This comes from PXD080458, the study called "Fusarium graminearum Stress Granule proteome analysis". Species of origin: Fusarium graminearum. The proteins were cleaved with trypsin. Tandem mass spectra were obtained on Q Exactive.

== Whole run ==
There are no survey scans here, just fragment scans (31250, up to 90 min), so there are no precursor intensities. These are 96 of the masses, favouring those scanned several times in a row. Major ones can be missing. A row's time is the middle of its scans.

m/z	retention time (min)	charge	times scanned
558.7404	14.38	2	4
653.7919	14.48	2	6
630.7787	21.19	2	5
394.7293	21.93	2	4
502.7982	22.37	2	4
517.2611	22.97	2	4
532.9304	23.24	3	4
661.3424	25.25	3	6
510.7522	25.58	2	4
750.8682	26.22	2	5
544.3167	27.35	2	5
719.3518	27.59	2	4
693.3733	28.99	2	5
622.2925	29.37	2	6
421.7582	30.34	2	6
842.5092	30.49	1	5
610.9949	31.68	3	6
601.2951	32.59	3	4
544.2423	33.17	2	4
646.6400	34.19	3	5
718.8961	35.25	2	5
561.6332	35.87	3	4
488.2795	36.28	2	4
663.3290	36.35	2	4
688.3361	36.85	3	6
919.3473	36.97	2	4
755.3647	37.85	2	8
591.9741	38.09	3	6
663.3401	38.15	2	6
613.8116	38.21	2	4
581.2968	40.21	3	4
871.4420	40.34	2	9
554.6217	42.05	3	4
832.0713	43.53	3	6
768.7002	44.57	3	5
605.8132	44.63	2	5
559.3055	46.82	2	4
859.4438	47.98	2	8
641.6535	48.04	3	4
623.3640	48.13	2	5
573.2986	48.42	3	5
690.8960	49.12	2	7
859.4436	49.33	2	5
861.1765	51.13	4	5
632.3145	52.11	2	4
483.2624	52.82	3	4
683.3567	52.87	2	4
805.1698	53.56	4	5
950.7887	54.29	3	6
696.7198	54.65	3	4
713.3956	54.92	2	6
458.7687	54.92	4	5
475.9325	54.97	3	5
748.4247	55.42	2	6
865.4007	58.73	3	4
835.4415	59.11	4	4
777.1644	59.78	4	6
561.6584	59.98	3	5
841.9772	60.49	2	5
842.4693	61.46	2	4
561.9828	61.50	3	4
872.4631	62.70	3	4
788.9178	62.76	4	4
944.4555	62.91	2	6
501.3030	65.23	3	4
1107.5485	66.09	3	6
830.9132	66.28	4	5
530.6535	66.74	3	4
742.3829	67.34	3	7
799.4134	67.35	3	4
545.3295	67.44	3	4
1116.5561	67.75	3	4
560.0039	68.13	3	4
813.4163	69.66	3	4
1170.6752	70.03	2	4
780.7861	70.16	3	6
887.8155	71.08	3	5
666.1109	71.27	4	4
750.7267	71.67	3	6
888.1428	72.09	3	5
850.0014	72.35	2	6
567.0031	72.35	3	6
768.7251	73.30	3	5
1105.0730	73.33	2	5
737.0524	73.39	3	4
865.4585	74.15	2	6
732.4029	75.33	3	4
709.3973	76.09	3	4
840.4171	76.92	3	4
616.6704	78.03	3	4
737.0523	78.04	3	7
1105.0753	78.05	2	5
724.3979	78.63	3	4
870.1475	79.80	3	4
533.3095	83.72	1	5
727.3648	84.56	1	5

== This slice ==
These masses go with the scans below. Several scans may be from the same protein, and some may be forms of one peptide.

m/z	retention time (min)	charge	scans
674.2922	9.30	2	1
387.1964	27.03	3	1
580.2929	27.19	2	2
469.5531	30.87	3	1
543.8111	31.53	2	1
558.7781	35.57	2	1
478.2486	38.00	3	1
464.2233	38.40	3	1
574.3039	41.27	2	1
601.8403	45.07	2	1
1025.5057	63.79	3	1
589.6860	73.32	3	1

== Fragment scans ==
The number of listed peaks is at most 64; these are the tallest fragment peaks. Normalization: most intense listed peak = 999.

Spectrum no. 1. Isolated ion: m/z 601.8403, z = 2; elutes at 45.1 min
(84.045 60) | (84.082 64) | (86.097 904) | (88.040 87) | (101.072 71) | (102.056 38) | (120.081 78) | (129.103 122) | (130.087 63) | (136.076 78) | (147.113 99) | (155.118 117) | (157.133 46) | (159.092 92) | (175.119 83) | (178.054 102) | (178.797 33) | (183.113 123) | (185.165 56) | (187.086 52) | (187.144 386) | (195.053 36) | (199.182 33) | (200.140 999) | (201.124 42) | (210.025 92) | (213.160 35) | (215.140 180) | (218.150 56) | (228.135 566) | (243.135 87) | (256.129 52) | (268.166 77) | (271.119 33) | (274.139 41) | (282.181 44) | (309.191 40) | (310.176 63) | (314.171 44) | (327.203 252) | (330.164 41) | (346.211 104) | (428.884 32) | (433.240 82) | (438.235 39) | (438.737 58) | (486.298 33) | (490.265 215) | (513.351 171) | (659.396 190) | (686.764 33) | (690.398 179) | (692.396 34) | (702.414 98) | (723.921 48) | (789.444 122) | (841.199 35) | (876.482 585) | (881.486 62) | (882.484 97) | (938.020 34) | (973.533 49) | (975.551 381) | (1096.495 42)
Identified fragments:
imm K-NH3	84.082
imm L/I	86.097
y1-H2O	129.103
y1-NH3	130.087
y1	147.113
int. LV-CO	185.165
a2	200.140
y2-NH3	201.124
int. LV	213.160
y2	218.150
b2	228.135
int. VSS-H2O	256.129
int. VSS	274.139
b3-H2O	309.191
b3-NH3	310.176
b3	327.203
y4	346.211
y5	433.240
y10(2+)	438.737
y6	490.265
y8	702.414
y9	789.444
y10	876.482
y11	975.551
Likeliest peptide: NLVSSVLGSGAAK
Confidence: 0.99

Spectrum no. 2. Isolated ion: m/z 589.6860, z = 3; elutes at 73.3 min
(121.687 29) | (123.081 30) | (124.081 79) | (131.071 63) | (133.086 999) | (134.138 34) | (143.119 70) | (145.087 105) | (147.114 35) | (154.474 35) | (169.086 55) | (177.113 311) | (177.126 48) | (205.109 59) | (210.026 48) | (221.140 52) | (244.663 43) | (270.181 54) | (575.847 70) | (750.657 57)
Identified fragments: nothing assigned
Likeliest peptide: unassigned

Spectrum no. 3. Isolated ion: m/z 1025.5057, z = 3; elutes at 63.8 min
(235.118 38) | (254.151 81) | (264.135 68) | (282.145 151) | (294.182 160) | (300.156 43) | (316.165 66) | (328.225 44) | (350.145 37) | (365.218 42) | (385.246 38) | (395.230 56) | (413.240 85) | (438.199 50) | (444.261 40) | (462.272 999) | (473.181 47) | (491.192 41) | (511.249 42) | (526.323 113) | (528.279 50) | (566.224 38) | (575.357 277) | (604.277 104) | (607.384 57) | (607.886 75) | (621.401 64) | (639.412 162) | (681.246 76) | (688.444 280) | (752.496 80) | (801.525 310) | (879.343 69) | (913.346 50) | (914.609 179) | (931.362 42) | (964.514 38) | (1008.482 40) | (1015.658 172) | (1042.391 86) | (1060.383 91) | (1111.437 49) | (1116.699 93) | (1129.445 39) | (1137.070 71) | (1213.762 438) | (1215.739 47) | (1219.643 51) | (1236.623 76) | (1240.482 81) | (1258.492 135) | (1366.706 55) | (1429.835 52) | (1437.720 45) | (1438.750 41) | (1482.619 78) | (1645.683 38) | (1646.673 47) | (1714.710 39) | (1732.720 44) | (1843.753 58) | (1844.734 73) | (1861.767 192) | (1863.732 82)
Identified fragments:
int. PH	235.118
b3-H2O	254.151
int. PTT-H2O	282.145
y2	294.182
int. PTT	300.156
int. PAF	316.165
int. TLL	328.225
int. PHD	350.145
y3	365.218
int. PTTL	413.240
y4-H2O	444.261
y4	462.272
int. PTTLL	526.323
int. PHDTD	566.224
y5	575.357
b6	604.277
y11(2+)	607.384
y11(2+) 13C	607.886
int. PTTLLL	639.412
int. PHDTDD	681.246
y6	688.444
y7	801.525
y8	914.609
y9	1015.658
y10	1116.699
y20(2+)	1137.070
y11	1213.762
y13	1429.835
b14	1482.619
b15	1645.683
b15 13C	1646.673
b16-H2O	1714.710
b16	1732.720
b17-H2O	1843.753
b17-NH3	1844.734
b17	1861.767
Likeliest peptide: LSASNMPTPHDTDDYSEPTTLLLLPAFK
Confidence: 0.99

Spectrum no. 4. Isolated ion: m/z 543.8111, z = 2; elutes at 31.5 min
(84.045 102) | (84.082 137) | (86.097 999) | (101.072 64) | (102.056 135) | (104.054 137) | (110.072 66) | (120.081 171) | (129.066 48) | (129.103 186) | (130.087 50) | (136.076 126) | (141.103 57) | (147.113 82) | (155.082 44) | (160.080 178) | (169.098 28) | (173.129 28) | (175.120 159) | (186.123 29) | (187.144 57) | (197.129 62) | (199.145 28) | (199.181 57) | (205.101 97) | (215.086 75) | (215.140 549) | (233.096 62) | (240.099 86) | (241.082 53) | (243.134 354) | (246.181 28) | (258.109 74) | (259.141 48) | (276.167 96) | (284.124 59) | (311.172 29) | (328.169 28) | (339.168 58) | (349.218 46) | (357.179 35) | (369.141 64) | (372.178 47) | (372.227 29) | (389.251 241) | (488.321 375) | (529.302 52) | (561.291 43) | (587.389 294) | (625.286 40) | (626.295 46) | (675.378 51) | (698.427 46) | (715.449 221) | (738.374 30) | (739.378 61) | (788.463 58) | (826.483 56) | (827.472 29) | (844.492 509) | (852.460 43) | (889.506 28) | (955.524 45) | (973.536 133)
Identified fragments:
imm E-H2O	84.045
imm L/I	86.097
imm Q	101.072
imm E	102.056
y1	175.120
int. VV	199.145
a2	215.140
int. EQ-H2O	240.099
b2	243.134
int. EQ	258.109
y2-NH3	259.141
y2	276.167
int. EQV-H2O	339.168
int. EQV	357.179
b3	372.178
y3-NH3	372.227
y3	389.251
y4	488.321
y5	587.389
y6-NH3	698.427
y6	715.449
y7-H2O	826.483
y7-NH3	827.472
y7	844.492
y8-H2O	955.524
y8	973.536
Likeliest peptide: LEEQVVLTR
Confidence: 0.99

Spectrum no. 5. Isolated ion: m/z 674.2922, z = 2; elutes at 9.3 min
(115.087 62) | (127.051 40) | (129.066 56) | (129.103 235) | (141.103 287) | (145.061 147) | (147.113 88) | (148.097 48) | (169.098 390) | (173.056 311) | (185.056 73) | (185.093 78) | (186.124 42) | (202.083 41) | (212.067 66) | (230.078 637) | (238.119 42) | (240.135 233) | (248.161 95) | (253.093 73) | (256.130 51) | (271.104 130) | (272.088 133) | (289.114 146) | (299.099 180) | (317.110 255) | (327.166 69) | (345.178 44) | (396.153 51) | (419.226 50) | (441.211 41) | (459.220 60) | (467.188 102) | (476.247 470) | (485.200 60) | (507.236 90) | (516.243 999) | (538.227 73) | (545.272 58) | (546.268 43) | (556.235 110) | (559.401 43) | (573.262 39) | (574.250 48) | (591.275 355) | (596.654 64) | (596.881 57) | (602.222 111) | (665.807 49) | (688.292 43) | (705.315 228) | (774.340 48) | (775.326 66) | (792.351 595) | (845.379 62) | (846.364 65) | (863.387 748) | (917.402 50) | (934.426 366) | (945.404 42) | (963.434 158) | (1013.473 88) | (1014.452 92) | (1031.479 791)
Identified fragments:
y1-H2O	129.103
y1	147.113
y2	248.161
y3-NH3	345.178
y4-NH3	459.220
y4	476.247
y5-H2O	573.262
y5-NH3	574.250
y5	591.275
Likeliest peptide: ELEM[Oxidation]THDNNTK
Confidence: 0.30

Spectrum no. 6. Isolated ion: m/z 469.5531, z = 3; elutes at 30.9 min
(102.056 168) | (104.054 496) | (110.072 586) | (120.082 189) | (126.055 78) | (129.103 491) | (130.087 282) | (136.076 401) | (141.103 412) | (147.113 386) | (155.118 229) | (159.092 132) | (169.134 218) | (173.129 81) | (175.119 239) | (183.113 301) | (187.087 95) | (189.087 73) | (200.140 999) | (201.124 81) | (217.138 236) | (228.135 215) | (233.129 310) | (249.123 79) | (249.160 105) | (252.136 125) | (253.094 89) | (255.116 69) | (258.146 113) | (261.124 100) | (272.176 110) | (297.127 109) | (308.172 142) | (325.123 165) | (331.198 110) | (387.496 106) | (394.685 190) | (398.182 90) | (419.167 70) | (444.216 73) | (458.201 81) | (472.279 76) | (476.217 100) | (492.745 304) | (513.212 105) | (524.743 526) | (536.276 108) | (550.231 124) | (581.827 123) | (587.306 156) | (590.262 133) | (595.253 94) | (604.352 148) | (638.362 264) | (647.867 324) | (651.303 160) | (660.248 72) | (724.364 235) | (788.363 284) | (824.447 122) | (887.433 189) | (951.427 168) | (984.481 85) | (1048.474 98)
Identified fragments:
imm E	102.056
imm M	104.054
imm H	110.072
y1-H2O	129.103
y1-NH3	130.087
imm Y	136.076
y1	147.113
a2	200.140
b2	228.135
int. PY-CO	233.129
int. HD	253.094
y2-H2O	258.146
int. PY	261.124
y6(2+)	394.685
int. PYH	398.182
y7-CH4SO(2+)	444.216
y4-CH4SO	472.279
y7(2+)	476.217
y8-CH4SO(2+)	492.745
int. PYHD	513.212
y8(2+)	524.743
y4	536.276
y5-CH4SO	587.306
y9(2+)	590.262
y5	651.303
int. PYHDM[Oxidation]	660.248
y6-CH4SO	724.364
y6	788.363
y7-CH4SO	887.433
y7	951.427
y8-CH4SO	984.481
y8	1048.474
Likeliest peptide: NLMPYHDM[Oxidation]LEK
Confidence: 0.99

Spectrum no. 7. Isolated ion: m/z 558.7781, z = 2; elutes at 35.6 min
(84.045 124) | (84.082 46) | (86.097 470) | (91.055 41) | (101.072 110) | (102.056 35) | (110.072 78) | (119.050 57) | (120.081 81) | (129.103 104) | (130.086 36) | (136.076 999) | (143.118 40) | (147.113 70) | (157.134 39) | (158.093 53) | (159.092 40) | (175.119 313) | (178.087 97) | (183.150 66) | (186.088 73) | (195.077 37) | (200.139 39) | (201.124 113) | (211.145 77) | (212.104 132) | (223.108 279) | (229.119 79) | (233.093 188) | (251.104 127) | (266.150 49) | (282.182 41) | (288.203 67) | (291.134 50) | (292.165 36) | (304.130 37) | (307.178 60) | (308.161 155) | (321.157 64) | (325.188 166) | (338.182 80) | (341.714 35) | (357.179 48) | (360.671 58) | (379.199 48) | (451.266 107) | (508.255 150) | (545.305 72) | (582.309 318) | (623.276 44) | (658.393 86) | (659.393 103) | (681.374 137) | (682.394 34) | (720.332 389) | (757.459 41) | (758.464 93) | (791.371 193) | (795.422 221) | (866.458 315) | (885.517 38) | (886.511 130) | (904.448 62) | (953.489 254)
Identified fragments:
imm L/I	86.097
imm Y	136.076
y1-NH3	158.093
y1	175.119
int. AN	186.088
a2	223.108
b2-H2O	233.093
b2	251.104
b3-H2O	304.130
y2-NH3	321.157
y2	338.182
y3	451.266
y4	582.309
y5	681.374
y6	795.422
y7	866.458
y8	953.489
Likeliest peptide: YSANVMIYR
Confidence: 0.99
Probable second peptide in the scan: VEQVLQEIR, charge 2, m/z 557.32; its peaks: b2 229.119, y2 288.203, b3 357.179, y4 545.305, y5 658.393, y6 757.459, y7 885.517

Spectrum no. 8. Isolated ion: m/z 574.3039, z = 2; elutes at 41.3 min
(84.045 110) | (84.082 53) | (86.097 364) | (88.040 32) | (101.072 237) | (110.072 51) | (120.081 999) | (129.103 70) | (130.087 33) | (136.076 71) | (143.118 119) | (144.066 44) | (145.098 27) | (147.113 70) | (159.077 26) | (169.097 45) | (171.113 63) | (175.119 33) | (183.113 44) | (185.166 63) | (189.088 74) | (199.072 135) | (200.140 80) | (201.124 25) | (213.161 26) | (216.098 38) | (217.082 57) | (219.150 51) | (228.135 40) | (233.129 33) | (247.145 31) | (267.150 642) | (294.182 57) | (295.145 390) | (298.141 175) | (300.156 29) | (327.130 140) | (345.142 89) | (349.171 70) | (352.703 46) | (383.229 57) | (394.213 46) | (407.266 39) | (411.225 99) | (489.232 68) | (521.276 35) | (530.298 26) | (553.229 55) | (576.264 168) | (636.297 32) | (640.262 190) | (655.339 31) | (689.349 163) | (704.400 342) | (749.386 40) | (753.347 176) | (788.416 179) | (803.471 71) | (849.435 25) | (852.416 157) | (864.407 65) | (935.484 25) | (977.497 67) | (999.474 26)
Identified fragments:
imm K-NH3	84.082
imm L/I	86.097
imm D	88.040
y1-H2O	129.103
y1-NH3	130.087
imm Y	136.076
a2	143.118
y1	147.113
b2	171.113
y5	521.276
y6	636.297
y7	749.386
y8	864.407
y9	977.497
Likeliest peptide: AVLDLDYGGPK
Confidence: 0.90
Probable second peptide in the scan: FFVLSGM[Oxidation]SDK, charge 2, m/z 573.78; its peaks: b2 295.145, y3 349.171, b3 394.213, y5 553.229, y6 640.262, y7 753.347, y8 852.416

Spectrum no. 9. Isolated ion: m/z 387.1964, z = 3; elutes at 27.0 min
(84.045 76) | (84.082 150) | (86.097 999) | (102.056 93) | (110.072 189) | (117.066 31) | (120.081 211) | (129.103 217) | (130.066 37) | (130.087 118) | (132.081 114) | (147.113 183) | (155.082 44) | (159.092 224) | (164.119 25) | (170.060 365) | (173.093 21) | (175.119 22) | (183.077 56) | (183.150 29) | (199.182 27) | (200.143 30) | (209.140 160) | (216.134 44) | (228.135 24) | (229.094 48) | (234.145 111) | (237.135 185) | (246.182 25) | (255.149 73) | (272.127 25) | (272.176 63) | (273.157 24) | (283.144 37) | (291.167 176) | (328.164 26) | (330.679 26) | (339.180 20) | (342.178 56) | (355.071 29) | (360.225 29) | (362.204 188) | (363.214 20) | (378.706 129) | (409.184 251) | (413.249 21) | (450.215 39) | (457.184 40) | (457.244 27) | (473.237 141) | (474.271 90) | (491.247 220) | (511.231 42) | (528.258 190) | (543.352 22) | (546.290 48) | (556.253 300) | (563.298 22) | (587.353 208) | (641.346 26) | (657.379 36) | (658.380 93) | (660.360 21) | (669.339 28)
Identified fragments:
imm E-H2O	84.045
imm K-NH3	84.082
imm L/I	86.097
imm E	102.056
imm H	110.072
imm F	120.081
y1-H2O	129.103
y1-NH3	130.087
y1	147.113
y4-NH3(2+)	173.093
a2	209.140
y2-H2O	216.134
y2	234.145
b2	237.135
int. VGD	272.127
y3-H2O	273.157
y3	291.167
y4	362.204
b4	409.184
y5-H2O	473.237
y5	491.247
a5	528.258
b5	556.253
a6	641.346
b6	669.339
Likeliest peptide: HVGDFIEAGSK
Confidence: 0.99

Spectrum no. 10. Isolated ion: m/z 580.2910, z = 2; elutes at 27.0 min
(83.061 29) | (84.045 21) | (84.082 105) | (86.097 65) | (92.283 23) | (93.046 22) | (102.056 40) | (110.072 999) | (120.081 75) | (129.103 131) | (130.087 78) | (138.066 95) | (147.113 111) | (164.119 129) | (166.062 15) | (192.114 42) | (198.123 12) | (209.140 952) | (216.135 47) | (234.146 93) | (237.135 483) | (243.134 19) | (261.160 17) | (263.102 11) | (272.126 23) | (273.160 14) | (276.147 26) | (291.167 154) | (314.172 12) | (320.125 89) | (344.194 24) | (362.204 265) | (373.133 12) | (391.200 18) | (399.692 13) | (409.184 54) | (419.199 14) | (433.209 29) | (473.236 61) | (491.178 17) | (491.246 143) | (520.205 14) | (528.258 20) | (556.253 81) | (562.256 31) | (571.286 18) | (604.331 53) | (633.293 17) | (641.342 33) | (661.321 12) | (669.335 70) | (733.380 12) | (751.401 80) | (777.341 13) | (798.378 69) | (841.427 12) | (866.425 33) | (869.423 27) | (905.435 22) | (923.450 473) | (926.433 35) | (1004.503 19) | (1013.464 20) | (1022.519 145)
The same neutral mass as scan 9, at another charge and at about the same time. The peaks in common include scan 9's b4, b5, b6, y1, y2, y3, y4 and y5.
Identified fragments:
imm E-H2O	84.045
imm K-NH3	84.082
imm L/I	86.097
imm E	102.056
imm H	110.072
imm F	120.081
y1-H2O	129.103
y1-NH3	130.087
y1	147.113
a2	209.140
y2-H2O	216.135
y2	234.146
b2	237.135
int. IE	243.134
int. FI	261.160
int. DF	263.102
int. VGD	272.126
y3-H2O	273.160
b3-H2O	276.147
y3	291.167
int. IEA	314.172
int. GDF	320.125
y4-H2O	344.194
y4	362.204
b7(2+)	399.692
b4	409.184
int. GDFI	433.209
y5-H2O	473.236
y5	491.246
a5	528.258
b5	556.253
prec-H2O(2+)	571.286
y6	604.331
a6	641.342
b6	669.335
y7	751.401
b7	798.378
a8	841.427
y8	866.425
b8	869.423
y9-H2O	905.435
y9	923.450
b9	926.433
y10-H2O	1004.503
b10	1013.464
y10	1022.519
Likeliest peptide: HVGDFIEAGSK
Confidence: 0.99

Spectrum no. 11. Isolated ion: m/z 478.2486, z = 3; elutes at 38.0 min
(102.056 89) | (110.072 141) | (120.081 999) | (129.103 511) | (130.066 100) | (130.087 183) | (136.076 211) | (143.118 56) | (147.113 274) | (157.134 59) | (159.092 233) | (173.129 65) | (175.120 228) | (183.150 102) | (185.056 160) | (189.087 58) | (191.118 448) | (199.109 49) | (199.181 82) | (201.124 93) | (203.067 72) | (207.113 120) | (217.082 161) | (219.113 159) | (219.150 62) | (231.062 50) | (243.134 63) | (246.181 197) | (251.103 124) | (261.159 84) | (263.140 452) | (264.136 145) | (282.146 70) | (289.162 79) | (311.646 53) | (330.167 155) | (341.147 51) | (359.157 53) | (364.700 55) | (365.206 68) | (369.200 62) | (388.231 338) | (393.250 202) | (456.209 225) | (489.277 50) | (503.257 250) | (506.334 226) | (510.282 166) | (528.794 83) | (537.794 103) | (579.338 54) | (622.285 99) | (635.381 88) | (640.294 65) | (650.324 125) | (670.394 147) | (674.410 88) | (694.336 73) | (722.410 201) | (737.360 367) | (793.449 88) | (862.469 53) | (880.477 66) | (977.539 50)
Identified fragments:
imm E	102.056
imm F	120.081
y1-H2O	129.103
y1-NH3	130.087
y1	147.113
a2	203.067
b2	231.062
y2	246.181
int. PPS-H2O	264.136
int. PPS	282.146
b6-H2O(2+)	311.646
int. SEL	330.167
b3-H2O	341.147
b3	359.157
y3	393.250
b4	456.209
y4	506.334
y10-H2O(2+)	528.794
y10(2+)	537.794
b6-H2O	622.285
y5	635.381
b6	640.294
y6	722.410
y7	793.449
y8-H2O	862.469
y8	880.477
y9	977.539
Likeliest peptide: DDKPPSASELFVK
Confidence: 0.99

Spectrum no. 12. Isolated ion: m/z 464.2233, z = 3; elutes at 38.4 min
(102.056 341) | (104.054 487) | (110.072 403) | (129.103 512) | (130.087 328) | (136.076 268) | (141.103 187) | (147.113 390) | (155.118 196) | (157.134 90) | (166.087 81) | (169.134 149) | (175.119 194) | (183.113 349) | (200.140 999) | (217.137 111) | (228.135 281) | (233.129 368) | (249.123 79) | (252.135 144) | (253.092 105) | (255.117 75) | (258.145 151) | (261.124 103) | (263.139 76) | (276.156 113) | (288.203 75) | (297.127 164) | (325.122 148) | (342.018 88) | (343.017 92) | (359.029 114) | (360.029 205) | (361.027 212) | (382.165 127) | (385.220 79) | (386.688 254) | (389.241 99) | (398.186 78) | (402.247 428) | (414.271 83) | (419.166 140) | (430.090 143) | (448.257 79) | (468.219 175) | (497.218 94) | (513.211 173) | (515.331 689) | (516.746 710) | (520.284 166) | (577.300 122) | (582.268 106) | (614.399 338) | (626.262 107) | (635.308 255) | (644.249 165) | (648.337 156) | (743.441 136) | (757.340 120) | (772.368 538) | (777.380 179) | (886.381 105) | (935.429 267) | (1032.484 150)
Compared with scan 6, this peptide measures about 15.99 Da lighter. Shared peaks include that scan's b2 and y1. Moved by the same mass, divided by the ion's charge: scan 6's y4 to 520.284, y5 to 635.308, y6 to 772.368, y6(2+) to 386.688, y7 to 935.429.
Identified fragments:
imm E	102.056
imm M	104.054
imm H	110.072
y1-H2O	129.103
y1-NH3	130.087
imm Y	136.076
y1	147.113
a2	200.140
b2	228.135
int. PY-CO	233.129
int. HD	253.092
y2-H2O	258.145
int. PY	261.124
y2	276.156
y6(2+)	386.688
y3	389.241
int. PYH	398.186
y7(2+)	468.219
int. HDML	497.218
int. PYHD	513.211
y8(2+)	516.746
y4	520.284
y9(2+)	582.268
y5	635.308
int. PYHDM	644.249
int. PYHDML	757.340
y6	772.368
y7	935.429
y8	1032.484
Likeliest peptide: NLMPYHDMLEK
Confidence: 0.99
Probable second peptide in the scan: KYGVEAEVINLR, charge 3, m/z 464.26; its peaks: y1 175.119, y2 288.203, y3 402.247, b4 448.257, y4 515.331, b5 577.300, y5 614.399, b6 648.337, y6 743.441, b7 777.380

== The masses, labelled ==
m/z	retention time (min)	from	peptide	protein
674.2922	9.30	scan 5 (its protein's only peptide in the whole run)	ELEM[Oxidation]THDNNTK (only a guess)	EXO84, if the peptide is right (rests on one peptide)
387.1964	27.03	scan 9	HVGDFIEAGSK	Uncharacterized protein (A0A4U9F712)
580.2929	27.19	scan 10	HVGDFIEAGSK	Uncharacterized protein (A0A4U9F712)
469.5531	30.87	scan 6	NLMPYHDM[Oxidation]LEK	Uncharacterized protein (A0A4U9F712)
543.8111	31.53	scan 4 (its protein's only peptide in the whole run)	LEEQVVLTR	U3 small nucleolar RNA-associated protein 11 (A0A2H3HA80) (rests on one peptide)
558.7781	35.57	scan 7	YSANVMIYR	Uncharacterized protein (A0A9N8RL31)
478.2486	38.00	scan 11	DDKPPSASELFVK	Uncharacterized protein (A0A9N8RL31)
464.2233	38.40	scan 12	NLMPYHDMLEK	Uncharacterized protein (A0A4U9F712)
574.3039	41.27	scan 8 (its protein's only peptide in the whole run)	AVLDLDYGGPK	PAC1 (rests on one peptide)
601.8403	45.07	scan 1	NLVSSVLGSGAAK	Uncharacterized protein (A0A9N8RL31)
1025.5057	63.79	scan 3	LSASNMPTPHDTDDYSEPTTLLLLPAFK	Uncharacterized protein (A0A9N8RL31)
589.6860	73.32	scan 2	no label	-

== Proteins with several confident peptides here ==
- Scans 1, 3, 7 and 11: 4 peptides of Uncharacterized protein (MDCFG202_LOCUS464291, A0A9N8RL31, Gibberella zeae). These scans cover residues 44-69, 150-177 and 294-302 of its 386 residues.
- Scans 6, 9, 10 and 12: 2 peptides of Uncharacterized protein (FUG_LOCUS122077, A0A4U9F712, Gibberella zeae). These scans cover residues 345-366 of its 392 residues.